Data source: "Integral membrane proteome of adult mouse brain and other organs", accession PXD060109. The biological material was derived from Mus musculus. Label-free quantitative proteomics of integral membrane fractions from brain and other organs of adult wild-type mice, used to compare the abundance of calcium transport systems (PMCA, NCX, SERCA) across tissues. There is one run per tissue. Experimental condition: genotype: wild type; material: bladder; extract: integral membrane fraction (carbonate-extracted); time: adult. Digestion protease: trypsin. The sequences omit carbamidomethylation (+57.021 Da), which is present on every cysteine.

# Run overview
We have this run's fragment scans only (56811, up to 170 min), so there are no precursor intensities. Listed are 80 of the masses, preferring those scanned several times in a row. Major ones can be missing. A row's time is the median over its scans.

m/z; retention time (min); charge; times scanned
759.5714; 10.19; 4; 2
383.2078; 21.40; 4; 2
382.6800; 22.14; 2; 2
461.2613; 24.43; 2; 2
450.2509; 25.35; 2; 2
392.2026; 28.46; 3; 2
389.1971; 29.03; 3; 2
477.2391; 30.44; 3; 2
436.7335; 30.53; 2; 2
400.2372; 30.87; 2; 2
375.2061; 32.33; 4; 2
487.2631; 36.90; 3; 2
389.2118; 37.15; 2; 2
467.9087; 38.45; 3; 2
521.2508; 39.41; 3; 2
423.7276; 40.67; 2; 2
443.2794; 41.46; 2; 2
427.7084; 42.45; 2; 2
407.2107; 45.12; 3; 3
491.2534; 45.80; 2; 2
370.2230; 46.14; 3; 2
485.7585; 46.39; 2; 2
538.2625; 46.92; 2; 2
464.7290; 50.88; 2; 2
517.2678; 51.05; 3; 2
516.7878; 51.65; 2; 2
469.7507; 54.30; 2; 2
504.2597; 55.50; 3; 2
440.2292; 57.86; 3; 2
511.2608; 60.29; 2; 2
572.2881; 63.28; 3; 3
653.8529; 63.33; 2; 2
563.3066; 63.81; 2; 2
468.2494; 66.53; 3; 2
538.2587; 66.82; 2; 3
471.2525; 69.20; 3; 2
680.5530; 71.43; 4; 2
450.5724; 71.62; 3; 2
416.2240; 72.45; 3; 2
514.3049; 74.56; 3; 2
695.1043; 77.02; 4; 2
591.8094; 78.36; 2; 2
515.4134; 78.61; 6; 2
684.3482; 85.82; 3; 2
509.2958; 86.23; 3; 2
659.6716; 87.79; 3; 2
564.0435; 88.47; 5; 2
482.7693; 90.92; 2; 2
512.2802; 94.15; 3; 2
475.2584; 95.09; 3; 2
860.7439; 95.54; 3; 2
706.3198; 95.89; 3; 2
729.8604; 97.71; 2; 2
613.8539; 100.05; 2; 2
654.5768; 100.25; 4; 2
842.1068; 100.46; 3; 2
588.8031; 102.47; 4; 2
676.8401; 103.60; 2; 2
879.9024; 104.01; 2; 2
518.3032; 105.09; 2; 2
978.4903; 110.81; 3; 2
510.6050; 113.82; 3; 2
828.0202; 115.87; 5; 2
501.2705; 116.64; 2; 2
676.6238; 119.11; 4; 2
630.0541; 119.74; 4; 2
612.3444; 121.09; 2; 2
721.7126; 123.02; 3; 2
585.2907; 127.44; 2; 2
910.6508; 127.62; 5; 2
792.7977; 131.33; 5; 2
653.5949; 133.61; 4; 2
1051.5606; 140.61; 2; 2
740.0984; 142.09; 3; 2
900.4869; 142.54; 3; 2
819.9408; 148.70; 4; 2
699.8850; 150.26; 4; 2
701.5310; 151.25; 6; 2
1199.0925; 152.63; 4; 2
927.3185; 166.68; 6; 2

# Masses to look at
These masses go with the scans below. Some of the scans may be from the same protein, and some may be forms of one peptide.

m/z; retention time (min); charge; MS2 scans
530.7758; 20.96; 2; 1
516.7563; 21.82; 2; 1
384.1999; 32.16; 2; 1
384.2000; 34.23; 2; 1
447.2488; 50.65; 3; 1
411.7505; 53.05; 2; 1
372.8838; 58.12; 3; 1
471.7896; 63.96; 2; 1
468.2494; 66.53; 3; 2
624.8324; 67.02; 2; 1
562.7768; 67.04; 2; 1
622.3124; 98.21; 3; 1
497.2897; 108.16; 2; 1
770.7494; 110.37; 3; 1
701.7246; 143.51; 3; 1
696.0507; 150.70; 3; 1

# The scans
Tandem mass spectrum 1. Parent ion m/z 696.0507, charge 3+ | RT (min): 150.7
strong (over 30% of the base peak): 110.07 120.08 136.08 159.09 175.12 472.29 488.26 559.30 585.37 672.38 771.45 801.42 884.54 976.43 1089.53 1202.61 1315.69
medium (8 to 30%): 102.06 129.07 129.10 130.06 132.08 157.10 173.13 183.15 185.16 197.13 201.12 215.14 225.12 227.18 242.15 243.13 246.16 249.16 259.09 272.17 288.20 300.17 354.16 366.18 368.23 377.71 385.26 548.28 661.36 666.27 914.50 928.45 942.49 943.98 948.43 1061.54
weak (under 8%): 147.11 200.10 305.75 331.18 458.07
Peak identities: y1 = 175.12, y2 = 288.20, y3 = 385.26, y4 = 472.29, y5 = 585.37, y6 = 771.45, y7 = 884.54, b2 = 225.12, b3 = 354.16, b8 = 976.43, b9 = 1089.53, b10 = 1202.61, b11 = 1315.69, y3-17 = 368.23, y6-17^2 = 377.71, a2 = 197.13, int(LS-28) = 173.13, int(LS) = 201.12, int(LE-28) = 215.14, int(LL) = 227.18, int(QL) = 242.15, int(LE) = 243.13, int(EE) = 259.09, int(LW-28) = 272.17, int(LW) = 300.17, int(LDH) = 366.18, immonium E = 102.06, immonium H = 110.07, immonium W = 159.09
Best hit: [Gln->pyro-Glu]-QLEEQLDHLLLWLSPIR (confidence 99%)
Source protein: Dystrophin (Dmd, P11531)

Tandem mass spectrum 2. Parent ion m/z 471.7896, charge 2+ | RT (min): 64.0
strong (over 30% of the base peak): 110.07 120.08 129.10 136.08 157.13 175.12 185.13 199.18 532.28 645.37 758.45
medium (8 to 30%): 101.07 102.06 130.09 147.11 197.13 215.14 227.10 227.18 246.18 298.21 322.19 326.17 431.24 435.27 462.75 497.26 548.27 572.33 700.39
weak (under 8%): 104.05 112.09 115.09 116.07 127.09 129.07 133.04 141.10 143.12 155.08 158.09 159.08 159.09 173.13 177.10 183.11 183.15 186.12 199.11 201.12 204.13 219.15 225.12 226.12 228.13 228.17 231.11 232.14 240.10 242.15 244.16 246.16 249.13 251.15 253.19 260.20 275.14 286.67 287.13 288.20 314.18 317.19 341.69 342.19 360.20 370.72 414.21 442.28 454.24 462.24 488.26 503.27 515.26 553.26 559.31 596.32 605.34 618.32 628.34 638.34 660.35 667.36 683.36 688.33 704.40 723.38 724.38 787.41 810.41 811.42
Peak identities: y1 = 175.12, y2 = 246.16, y3 = 317.19, y4 = 431.24, y5 = 532.28, y6 = 645.37, y7 = 758.45, b2 = 185.13, b3 = 298.21, y1-17 = 158.09, y4-17 = 414.21, y5-17 = 515.26, y6-17 = 628.34, y6-18^2 = 314.18, y7-18^2 = 370.72, a2 = 157.13, int(IT-18) = 197.13, int(LL-28) = 199.18, int(IT) = 215.14, int(LL) = 227.18, int(TNA) = 287.13, immonium R-17 = 112.09
Best hit: ALLITNAAR (confidence 99%)
Source protein: Multidrug resistance-associated protein 1 (Abcc1, O35379)

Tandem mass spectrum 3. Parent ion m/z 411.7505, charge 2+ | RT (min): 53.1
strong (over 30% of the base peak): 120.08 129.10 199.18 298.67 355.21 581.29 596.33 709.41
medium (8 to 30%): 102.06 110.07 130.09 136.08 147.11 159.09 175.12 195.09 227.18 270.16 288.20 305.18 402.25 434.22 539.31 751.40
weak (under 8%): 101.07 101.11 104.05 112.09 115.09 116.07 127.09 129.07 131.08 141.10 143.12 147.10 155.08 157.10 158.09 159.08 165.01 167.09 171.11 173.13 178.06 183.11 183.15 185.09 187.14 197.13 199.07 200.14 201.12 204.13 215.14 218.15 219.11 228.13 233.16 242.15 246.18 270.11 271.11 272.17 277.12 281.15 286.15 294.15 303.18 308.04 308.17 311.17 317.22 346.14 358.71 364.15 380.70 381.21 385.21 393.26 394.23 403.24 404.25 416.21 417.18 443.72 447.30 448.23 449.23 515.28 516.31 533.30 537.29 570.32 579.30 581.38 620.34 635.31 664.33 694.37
Peak identities: y1 = 175.12, y2 = 288.20, y3 = 402.25, y4 = 539.31, y4^2 = 270.16, y6 = 709.41, y6^2 = 355.21, b2 = 171.11, y1-17 = 158.09, a2 = 143.12, precursor-17^2 = 403.24, int(GLH) = 308.17, immonium H = 110.07, immonium R-17 = 112.09
Best hit: IGLHNLR (confidence 85%)
Source protein: Multidrug resistance-associated protein 1 (Abcc1, O35379)

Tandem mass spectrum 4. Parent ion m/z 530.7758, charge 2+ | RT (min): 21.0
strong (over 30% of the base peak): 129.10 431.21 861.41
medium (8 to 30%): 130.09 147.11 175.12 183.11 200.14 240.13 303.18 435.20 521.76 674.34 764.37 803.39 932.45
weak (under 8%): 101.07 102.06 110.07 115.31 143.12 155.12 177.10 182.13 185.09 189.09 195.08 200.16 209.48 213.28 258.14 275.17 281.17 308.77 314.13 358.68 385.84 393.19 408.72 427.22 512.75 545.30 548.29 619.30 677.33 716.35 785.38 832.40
Peak identities: y1 = 147.11, y2 = 275.17, y3 = 435.20, y4 = 548.29, y5 = 677.33, y6 = 764.37, y7 = 861.41, y7^2 = 431.21, y8 = 932.45, b2 = 200.14, y1-18 = 129.10, y1-17 = 130.09, y2-17 = 258.14, b2-18 = 182.13, b2-17 = 183.11, int(PS) = 185.09, int(PSE) = 314.13, immonium Q = 101.07, immonium E = 102.06
Best hit: KAPSEICQK (confidence 99%)
Source protein: Dystrophin (Dmd, P11531)

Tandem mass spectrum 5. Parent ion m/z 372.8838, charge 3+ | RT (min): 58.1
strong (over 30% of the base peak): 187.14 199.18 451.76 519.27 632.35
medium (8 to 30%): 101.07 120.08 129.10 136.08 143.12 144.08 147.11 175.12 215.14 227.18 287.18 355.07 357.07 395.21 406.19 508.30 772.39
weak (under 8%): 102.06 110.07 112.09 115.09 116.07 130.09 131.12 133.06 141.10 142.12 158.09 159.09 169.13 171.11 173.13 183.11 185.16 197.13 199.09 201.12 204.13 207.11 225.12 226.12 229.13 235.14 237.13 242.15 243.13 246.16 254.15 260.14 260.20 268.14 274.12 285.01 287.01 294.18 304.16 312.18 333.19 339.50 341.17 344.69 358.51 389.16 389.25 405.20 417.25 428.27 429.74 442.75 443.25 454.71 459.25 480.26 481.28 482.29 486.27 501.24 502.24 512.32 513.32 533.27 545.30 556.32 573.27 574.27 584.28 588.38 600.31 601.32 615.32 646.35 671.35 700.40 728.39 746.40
Peak identities: y1 = 175.12, y2 = 304.16, y3 = 417.25, y4^2 = 287.18, y5^2 = 344.69, y6^2 = 395.21, y7^2 = 451.76, y8^2 = 508.30, b2 = 215.14, b6 = 700.40, y1-17 = 158.09, y4-17 = 556.32, y5-17 = 671.35, y6-17 = 772.39, y7-18^2 = 442.75, y7-17^2 = 443.25, b2-18 = 197.13, a2 = 187.14, int(ITDR) = 486.27, immonium E = 102.06, immonium R-17 = 112.09
Best hit: TIITDRIER (confidence 99%)
Source protein: Dystrophin (Dmd, P11531)

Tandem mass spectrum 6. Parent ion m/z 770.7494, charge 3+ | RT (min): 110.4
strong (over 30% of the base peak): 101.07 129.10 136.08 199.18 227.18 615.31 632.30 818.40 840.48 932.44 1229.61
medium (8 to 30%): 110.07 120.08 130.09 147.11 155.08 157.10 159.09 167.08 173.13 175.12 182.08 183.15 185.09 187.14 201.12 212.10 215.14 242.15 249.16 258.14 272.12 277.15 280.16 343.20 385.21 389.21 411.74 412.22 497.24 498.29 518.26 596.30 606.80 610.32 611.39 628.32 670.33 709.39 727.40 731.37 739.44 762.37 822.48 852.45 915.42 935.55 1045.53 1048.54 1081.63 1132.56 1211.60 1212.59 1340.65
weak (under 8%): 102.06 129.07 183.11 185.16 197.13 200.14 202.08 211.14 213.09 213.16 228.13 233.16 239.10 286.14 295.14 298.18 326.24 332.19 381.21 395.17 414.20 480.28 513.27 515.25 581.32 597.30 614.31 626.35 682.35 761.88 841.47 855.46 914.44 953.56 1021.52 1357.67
Peak identities: y1 = 147.11, y3 = 332.19, y4 = 389.21, y5 = 518.26, y6 = 632.30, y7 = 731.37, y8 = 818.40, y9 = 932.44, y10 = 1045.53, y11 = 1132.56, y12 = 1229.61, y12^2 = 615.31, y13 = 1357.67, b2 = 227.18, b3 = 326.24, b5 = 498.29, b7 = 739.44, b8 = 840.48, b9 = 953.56, b10 = 1081.63, y1-18 = 129.10, y1-17 = 130.09, y2-17 = 258.14, y9-18 = 914.44, y9-17 = 915.42, y12-18 = 1211.60, y12-17 = 1212.59, y12-17^2 = 606.80, y13-17 = 1340.65, y13-18^2 = 670.33, b5-18 = 480.28, b8-18 = 822.48, b9-18 = 935.55, a2 = 199.18, int(VG) = 157.10, int(PS-18) = 167.08, int(SL-28) = 173.13, int(SL-18) = 183.11, int(PS) = 185.09, int(LV-28) = 185.16, int(TI-28) = 187.14, int(TI-18) = 197.13, int(LN-28) = 200.14, int(SL) = 201.12, int(NS) = 202.08, int(LV) = 213.16, int(TI) = 215.14, int(LN) = 228.13, int(IQ) = 242.15, int(VGD) = 272.12, int(PSL-18) = 280.16, int(GDI) = 286.14, int(PSL) = 298.18, int(IQT) = 343.20, int(LVGD) = 385.21, int(PSLN) = 412.22, int(GDIQ) = 414.20, immonium Q = 101.07, immonium E = 102.06
Best hit: LLVGDIQTIQPSLNSVNEGGQK (confidence 99%)
Source protein: Dystrophin (Dmd, P11531)

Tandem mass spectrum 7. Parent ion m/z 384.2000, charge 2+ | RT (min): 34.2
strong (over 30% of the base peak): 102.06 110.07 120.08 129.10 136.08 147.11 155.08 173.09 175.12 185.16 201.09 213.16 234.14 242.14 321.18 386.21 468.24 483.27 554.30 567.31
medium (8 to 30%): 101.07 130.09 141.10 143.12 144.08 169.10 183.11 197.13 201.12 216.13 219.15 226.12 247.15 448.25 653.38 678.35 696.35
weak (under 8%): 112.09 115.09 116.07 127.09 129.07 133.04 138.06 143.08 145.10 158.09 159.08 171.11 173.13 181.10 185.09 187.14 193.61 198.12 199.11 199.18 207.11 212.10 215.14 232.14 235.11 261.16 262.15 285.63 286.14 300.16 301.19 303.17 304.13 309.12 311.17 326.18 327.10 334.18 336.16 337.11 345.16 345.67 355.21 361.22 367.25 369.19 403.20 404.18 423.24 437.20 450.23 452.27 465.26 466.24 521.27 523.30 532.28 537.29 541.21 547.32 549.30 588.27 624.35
Peak identities: y1 = 147.11, y2 = 234.14, y3 = 321.18, y4 = 468.24, y5 = 567.31, y6 = 696.35, b2 = 201.09, b3 = 300.16, y1-18 = 129.10, y1-17 = 130.09, y2-18 = 216.13, y3-18 = 303.17, y4-18 = 450.23, y5-18 = 549.30, y6-18 = 678.35, a2 = 173.09, int(VFS) = 334.18, immonium E = 102.06, immonium F = 120.08
Best hit: AEVFSSK (confidence 99%)
Source protein: Uroplakin-3a (Upk3a, Q9JKX8)
Probable second peptide in the scan: IVAPPGGR (2+), giving y1 = 175.12, b2 = 213.16, y2 = 232.14, y4 = 386.21, y5 = 483.27, y6 = 554.30, y7 = 653.38

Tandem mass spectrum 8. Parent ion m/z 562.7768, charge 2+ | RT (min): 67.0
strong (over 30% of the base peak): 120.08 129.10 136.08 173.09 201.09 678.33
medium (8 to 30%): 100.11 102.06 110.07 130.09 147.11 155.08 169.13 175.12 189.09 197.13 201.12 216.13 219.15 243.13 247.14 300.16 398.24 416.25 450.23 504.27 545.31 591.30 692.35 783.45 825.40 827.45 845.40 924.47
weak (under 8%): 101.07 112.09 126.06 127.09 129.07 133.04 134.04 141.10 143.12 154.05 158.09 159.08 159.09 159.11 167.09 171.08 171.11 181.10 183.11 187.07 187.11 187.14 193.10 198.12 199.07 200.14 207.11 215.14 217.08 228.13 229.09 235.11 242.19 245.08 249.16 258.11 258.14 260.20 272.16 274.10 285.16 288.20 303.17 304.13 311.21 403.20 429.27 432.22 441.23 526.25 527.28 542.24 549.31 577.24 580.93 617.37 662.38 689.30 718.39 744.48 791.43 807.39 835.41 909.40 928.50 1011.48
Compared with scan 7, the neutral mass is about 357.15 Da heavier. The peaks in common include that scan's b2 and b3. Moved by the same mass: scan 7's y1 to 504.27 (y4 here), y2 to 591.30 (y5 here), y3 to 678.33 (y6 here), y4 to 825.40 (y7 here), y5 to 924.47 (y8 here).
Peak identities: y1 = 134.04, y4 = 504.27, y5 = 591.30, y6 = 678.33, y7 = 825.40, y8 = 924.47, b2 = 201.09, b3 = 300.16, y2-18 = 245.08, y7-18 = 807.39, a2 = 173.09, a3 = 272.16, int(SSK-18) = 285.16, int(SSK) = 303.17, int(SSKL) = 416.25, int(FSSK) = 450.23, immonium E = 102.06, immonium F = 120.08
Best hit: AEVFSSKLQ[Deamidated]D (confidence 98%)
Source protein: Uroplakin-3a (Upk3a, Q9JKX8)

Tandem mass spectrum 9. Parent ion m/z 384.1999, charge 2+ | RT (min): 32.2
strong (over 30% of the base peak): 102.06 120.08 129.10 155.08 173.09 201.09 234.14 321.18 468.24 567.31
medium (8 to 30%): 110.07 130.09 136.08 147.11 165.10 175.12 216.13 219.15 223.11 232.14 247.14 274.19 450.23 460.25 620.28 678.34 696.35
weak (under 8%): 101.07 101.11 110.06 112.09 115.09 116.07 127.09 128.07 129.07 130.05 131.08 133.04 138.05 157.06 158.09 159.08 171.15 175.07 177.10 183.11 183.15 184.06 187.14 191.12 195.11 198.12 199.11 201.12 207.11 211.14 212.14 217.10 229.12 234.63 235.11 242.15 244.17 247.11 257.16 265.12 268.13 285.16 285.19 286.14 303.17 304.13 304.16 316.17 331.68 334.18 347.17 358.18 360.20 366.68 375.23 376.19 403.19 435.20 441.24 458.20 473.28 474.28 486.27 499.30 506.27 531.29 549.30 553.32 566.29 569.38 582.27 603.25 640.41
Same precursor as scan 7, but 2 min earlier. The peaks in common include scan 7's b2, y1, y2, y3, y4, y5 and y6.
Peak identities: y1 = 147.11, y2 = 234.14, y3 = 321.18, y4 = 468.24, y4^2 = 234.63, y5 = 567.31, y6 = 696.35, b2 = 201.09, y1-18 = 129.10, y1-17 = 130.09, y2-18 = 216.13, y3-18 = 303.17, y4-18 = 450.23, y5-18 = 549.30, y6-18 = 678.34, a2 = 173.09, int(SS-18) = 157.06, int(SS) = 175.07, int(EV-28) = 201.12, int(FS-28) = 207.11, int(FS-18) = 217.10, int(VF-28) = 219.15, int(EV) = 229.12, int(FS) = 235.11, int(VF) = 247.14, int(VFS-18) = 316.17, int(VFS) = 334.18, int(EVF-18) = 358.18, int(EVF) = 376.19, immonium K = 101.11, immonium E = 102.06, immonium F = 120.08
Best hit: AEVFSSK (confidence 99%)
Source protein: Uroplakin-3a (Upk3a, Q9JKX8)

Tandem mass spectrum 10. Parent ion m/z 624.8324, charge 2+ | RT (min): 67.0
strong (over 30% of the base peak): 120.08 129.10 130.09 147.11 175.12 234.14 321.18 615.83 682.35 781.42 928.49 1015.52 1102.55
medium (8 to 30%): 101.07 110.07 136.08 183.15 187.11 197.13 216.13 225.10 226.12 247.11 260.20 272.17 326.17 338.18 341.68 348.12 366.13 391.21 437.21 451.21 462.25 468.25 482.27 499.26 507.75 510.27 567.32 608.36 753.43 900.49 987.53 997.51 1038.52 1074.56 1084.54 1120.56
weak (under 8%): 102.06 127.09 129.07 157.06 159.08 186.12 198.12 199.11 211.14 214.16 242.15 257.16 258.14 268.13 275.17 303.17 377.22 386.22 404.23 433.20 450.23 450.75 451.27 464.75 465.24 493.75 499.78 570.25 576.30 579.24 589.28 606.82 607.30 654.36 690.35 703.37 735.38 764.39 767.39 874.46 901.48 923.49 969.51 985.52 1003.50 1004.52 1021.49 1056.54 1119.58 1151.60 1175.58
Against scan 7, the neutral mass is about 481.26 Da heavier. The peaks in common include that scan's y1, y2, y3, y4 and y5. Moved by the same mass: scan 7's b2 to 682.35 (b6 here), b3 to 781.42 (b7 here).
Peak identities: y1 = 147.11, y2 = 234.14, y3 = 321.18, y4 = 468.25, y5 = 567.32, y7 = 767.39, y8 = 923.49, y8^2 = 462.25, y9 = 1038.52, y10 = 1151.60, y10^2 = 576.30, b2 = 211.14, b3 = 326.17, b4 = 482.27, b6 = 682.35, b6^2 = 341.68, b7 = 781.42, b7^2 = 391.21, b8 = 928.49, b8^2 = 464.75, b9 = 1015.52, b10 = 1102.55, y1-18 = 129.10, y1-17 = 130.09, y2-18 = 216.13, y3-18 = 303.17, y4-18 = 450.23, y9-17 = 1021.49, b4-17 = 465.24, b7-17 = 764.39, b9-18 = 997.51, b9-18^2 = 499.26, b10-18 = 1084.54, a2 = 183.15, a6 = 654.36, a7 = 753.43, a8 = 900.49, a9 = 987.53, a10 = 1074.56, precursor-18^2 = 615.83, immonium E = 102.06, immonium F = 120.08
Best hit: PLDRAEVFSSK (confidence 99%)
Source protein: Uroplakin-3a (Upk3a, Q9JKX8)

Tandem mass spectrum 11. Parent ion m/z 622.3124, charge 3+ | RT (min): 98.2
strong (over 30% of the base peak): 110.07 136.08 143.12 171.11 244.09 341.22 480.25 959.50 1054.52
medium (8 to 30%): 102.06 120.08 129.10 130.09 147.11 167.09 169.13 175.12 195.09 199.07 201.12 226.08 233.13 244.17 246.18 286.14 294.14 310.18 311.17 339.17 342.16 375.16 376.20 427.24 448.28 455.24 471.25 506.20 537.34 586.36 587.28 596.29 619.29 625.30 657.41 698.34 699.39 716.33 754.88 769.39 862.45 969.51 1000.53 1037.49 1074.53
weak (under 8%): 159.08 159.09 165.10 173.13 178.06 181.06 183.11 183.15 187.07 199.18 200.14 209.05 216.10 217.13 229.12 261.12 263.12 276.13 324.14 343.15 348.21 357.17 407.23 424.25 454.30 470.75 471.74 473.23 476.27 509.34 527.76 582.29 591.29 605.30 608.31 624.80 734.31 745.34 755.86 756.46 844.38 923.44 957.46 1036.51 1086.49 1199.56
Peak identities: y1 = 147.11, y2 = 310.18, y3 = 473.23, y4 = 587.28, y4^2 = 294.14, y5 = 716.33, y6 = 844.38, y7 = 957.46, y8 = 1054.52, y8^2 = 527.76, y9^2 = 596.29, y10^2 = 624.80, y11^2 = 698.34, y12^2 = 754.88, b2 = 244.09, b3 = 357.17, y1-18 = 129.10, y1-17 = 130.09, y8-18 = 1036.51, y8-17 = 1037.49, b2-18 = 226.08, b3-18 = 339.17, a1 = 102.06, a2 = 216.10, int(FGH) = 342.16, int(LFGH) = 455.24, int(PLQEN) = 582.29, immonium H = 110.07, immonium F = 120.08, immonium Y = 136.08
Best hit: ENILFGHPLQENYYK (confidence 99%)
Source protein: Multidrug resistance-associated protein 1 (Abcc1, O35379)
Probable second peptide in the scan: GLDPYNMLPPK (2+), giving b2 = 171.11, y2 = 244.17, b3 = 286.14, y3 = 341.22, y6 = 699.39, y7 = 862.45, y8 = 959.50, y9 = 1074.53

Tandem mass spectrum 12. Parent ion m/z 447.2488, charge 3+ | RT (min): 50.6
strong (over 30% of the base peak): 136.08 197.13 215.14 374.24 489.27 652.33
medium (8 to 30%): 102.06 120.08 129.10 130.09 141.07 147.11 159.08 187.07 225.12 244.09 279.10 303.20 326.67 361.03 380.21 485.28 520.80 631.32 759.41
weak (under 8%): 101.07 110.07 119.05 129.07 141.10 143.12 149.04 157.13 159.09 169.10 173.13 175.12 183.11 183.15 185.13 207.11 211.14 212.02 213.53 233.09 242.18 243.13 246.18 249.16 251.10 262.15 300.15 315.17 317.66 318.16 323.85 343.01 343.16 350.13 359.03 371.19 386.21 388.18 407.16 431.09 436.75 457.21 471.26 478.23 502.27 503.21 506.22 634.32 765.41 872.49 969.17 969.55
Peak identities: y1 = 175.12, y4 = 502.27, y5 = 631.32, y6 = 759.41, y6^2 = 380.21, y7 = 872.49, y7^2 = 436.75, y8 = 969.55, y8^2 = 485.28, y9^2 = 520.80, b2 = 187.07, b3 = 300.15, b4 = 371.19, a2 = 159.08, immonium E = 102.06
Best hit: GEIAPLKENVNR (confidence 90%)
Source protein: Dystrophin (Dmd, P11531)

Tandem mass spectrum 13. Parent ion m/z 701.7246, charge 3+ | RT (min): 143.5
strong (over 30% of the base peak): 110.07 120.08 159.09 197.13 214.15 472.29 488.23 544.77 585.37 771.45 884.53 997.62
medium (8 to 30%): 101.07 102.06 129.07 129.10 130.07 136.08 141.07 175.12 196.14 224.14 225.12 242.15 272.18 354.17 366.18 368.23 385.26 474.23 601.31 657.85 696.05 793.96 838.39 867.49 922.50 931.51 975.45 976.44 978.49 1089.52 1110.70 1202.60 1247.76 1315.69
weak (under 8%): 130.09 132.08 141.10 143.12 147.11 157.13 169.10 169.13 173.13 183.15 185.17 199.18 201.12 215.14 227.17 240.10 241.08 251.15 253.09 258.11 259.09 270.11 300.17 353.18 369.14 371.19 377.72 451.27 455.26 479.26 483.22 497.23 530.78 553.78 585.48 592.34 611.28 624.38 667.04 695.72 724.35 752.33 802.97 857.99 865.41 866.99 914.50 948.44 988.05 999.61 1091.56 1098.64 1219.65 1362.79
Compared with scan 1, this peptide measures about 17.02 Da heavier. Recurring here: that scan's y1, y3, y4, y5, y6 and y7. Shifted by that mass: that scan's b2 to 242.15, b3 to 371.19.
Peak identities: y1 = 175.12, y3 = 385.26, y4 = 472.29, y5 = 585.37, y6 = 771.45, y7 = 884.53, y8 = 997.62, y9 = 1110.70, y10 = 1247.76, y10^2 = 624.38, y11 = 1362.79, y14^2 = 866.99, y15^2 = 931.51, y16^2 = 988.05, b2 = 242.15, b3 = 371.19, b8^2 = 497.23, b9^2 = 553.78, y3-17 = 368.23, y4-17 = 455.26, y6-17^2 = 377.72, y13-17^2 = 793.96, y14-18^2 = 857.99, y15-18^2 = 922.50, b2-18 = 224.14, b2-17 = 225.12, b3-18 = 353.18, b3-17 = 354.17, b6-17 = 724.35, b7-18 = 838.39, b8-18 = 975.45, b8-17 = 976.44, b8-18^2 = 488.23, b9-17 = 1089.52, b9-18^2 = 544.77, b10-17 = 1202.60, b10-18^2 = 601.31, b11-17 = 1315.69, b11-18^2 = 657.85, a1 = 101.07, a2 = 214.15, precursor-18^3 = 695.72, precursor-17^3 = 696.05, int(LS-28) = 173.13, int(LL-28) = 199.18, int(LS) = 201.12, int(LL) = 227.17, int(EQ-18) = 240.10, int(EE-18) = 241.08, int(HL) = 251.15, int(DH) = 253.09, int(EQ) = 258.11, int(EE) = 259.09, int(LW-28) = 272.18, int(LW) = 300.17, int(LDH) = 366.18, int(LDHL) = 479.26, immonium E = 102.06, immonium H = 110.07, immonium W = 159.09
Best hit: QLEEQLDHLLLWLSPIR (confidence 99%)
Source protein: Dystrophin (Dmd, P11531)

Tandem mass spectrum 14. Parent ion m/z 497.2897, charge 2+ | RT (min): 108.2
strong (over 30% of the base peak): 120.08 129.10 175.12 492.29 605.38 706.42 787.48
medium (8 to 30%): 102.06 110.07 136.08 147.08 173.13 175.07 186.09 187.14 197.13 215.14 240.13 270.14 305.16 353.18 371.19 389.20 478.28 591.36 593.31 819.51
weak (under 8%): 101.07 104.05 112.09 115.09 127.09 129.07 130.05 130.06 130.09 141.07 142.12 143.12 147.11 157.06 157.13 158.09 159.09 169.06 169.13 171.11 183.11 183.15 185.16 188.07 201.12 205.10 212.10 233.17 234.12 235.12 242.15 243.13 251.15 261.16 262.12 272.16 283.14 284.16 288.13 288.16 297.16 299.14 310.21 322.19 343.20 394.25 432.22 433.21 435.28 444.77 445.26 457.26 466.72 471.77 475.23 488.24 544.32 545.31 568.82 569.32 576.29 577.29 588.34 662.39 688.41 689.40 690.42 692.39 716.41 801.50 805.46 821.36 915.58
Peak identities: y1 = 175.12, y2 = 322.19, y3 = 435.28, y4 = 492.29, y5 = 605.38, y6 = 706.42, y7 = 819.51, b2 = 175.07, b3 = 288.16, b4 = 389.20, y1-17 = 158.09, y2-17 = 305.16, y6-18 = 688.41, y6-17 = 689.40, y7-18 = 801.50, y8-18^2 = 444.77, y8-17^2 = 445.26, b2-18 = 157.06, b3-18 = 270.14, b4-18 = 371.19, a2 = 147.08, int(LG-28) = 143.12, int(LG) = 171.11, int(SL-28) = 173.13, int(SL-18) = 183.11, int(LT-28) = 187.14, int(LT-18) = 197.13, int(SL) = 201.12, int(LT) = 215.14, int(LF-28) = 233.17, int(LF) = 261.16, int(TLG) = 272.16, immonium R-17 = 112.09, immonium F = 120.08
Best hit: SSLTLGLFR (confidence 99%)
Source protein: Multidrug resistance-associated protein 1 (Abcc1, O35379)

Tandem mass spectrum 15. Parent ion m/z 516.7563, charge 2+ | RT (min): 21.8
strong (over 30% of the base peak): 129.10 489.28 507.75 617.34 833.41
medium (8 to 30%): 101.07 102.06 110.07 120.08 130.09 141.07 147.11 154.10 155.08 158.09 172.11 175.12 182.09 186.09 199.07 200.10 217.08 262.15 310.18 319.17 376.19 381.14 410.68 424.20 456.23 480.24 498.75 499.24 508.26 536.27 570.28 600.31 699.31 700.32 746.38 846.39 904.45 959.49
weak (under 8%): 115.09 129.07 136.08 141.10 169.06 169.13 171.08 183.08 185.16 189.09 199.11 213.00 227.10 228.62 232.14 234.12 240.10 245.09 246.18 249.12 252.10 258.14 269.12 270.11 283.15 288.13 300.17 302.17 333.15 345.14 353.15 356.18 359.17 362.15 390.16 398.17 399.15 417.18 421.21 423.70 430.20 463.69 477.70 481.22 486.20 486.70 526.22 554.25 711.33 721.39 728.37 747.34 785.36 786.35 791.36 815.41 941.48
Peak identities: y1 = 175.12, y2 = 262.15, y3 = 376.19, y4 = 489.28, y5 = 617.34, y6 = 746.38, y7 = 833.41, y8 = 904.45, b2 = 200.10, y1-17 = 158.09, y3-17 = 359.17, y5-17 = 600.31, y5-18^2 = 300.17, y6-18 = 728.37, b2-18 = 182.09, b2-17 = 183.08, b3-18 = 269.12, b3-17 = 270.11, b4-18 = 398.17, b4-17 = 399.15, b5-18 = 526.22, a1 = 101.07, a2 = 172.11, precursor-18^2 = 507.75, int(SEQ) = 345.14, immonium E = 102.06
Best hit: QASEQLNSR (confidence 99%)
Source protein: Dystrophin (Dmd, P11531)

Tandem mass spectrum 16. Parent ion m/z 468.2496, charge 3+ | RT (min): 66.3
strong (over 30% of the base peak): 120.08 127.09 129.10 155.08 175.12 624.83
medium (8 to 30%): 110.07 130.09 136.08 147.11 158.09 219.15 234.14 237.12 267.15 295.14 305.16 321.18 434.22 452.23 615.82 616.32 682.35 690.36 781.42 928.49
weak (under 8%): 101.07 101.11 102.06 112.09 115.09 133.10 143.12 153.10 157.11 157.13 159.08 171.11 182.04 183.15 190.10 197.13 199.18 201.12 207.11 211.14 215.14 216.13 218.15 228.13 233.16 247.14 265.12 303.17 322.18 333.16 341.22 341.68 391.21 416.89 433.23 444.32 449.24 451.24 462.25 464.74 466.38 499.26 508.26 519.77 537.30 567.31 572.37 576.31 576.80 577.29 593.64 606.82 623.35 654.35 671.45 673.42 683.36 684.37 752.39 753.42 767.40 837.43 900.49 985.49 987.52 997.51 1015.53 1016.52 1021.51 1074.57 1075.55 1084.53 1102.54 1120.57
Relative to scan 10, the neutral mass is about 154.08 Da heavier. Shared peaks include that scan's y1, y2, y3, y5, y7, y8^2 and y10^2.
Peak identities: y1 = 147.11, y2 = 234.14, y3 = 321.18, y5 = 567.31, y7 = 767.40, y8^2 = 462.25, y9^2 = 519.77, y10^2 = 576.31, y11^2 = 624.83, y11^3 = 416.89, y12^3 = 449.24, b2 = 155.08, y1-18 = 129.10, y1-17 = 130.09, y2-18 = 216.13, y11-18^2 = 615.82, y11-17^2 = 616.32, a2 = 127.09, int(PLDRAE) = 682.35, immonium K = 101.11, immonium E = 102.06, immonium R-17 = 112.09, immonium F = 120.08, y10^2 iso1 = 576.80
Best hit: GPPLDRAEVFSSK (confidence 99%)
Source protein: Uroplakin-3a (Upk3a, Q9JKX8)

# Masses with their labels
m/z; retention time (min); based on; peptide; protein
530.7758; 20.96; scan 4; KAPSEICQK; Dmd
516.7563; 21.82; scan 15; QASEQLNSR; Dmd
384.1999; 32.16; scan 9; AEVFSSK; Upk3a
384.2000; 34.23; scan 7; AEVFSSK; Upk3a
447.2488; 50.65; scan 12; GEIAPLKENVNR; Dmd
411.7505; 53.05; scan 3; IGLHNLR; Abcc1
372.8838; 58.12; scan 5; TIITDRIER; Dmd
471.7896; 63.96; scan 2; ALLITNAAR; Abcc1
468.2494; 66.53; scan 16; GPPLDRAEVFSSK; Upk3a
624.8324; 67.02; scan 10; PLDRAEVFSSK; Upk3a
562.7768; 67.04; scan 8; AEVFSSKLQ[Deamidated]D; Upk3a
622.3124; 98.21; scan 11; ENILFGHPLQENYYK; Abcc1
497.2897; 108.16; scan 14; SSLTLGLFR; Abcc1
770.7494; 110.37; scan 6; LLVGDIQTIQPSLNSVNEGGQK; Dmd
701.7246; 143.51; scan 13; QLEEQLDHLLLWLSPIR; Dmd
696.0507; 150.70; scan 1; [Gln->pyro-Glu]-QLEEQLDHLLLWLSPIR; Dmd

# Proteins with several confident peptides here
- Scans 1, 4, 5, 6, 12, 13 and 15: 6 peptides of Dystrophin (Dmd, P11531). These scans cover residues 805-813, 1011-1019, 1095-1116, 2325-2341, 2541-2549 and 2976-2987 of its 3678 residues.
- Scans 2, 3, 11 and 14: 4 peptides of Multidrug resistance-associated protein 1 (Abcc1, O35379). These scans cover residues 408-416, 724-738, 1331-1339 and 1358-1364 of its 1528 residues.
- Scans 7, 8, 9, 10 and 16: 4 peptides of Uroplakin-3a (Upk3a, Q9JKX8). These scans cover residues 272-287 of its 287 residues.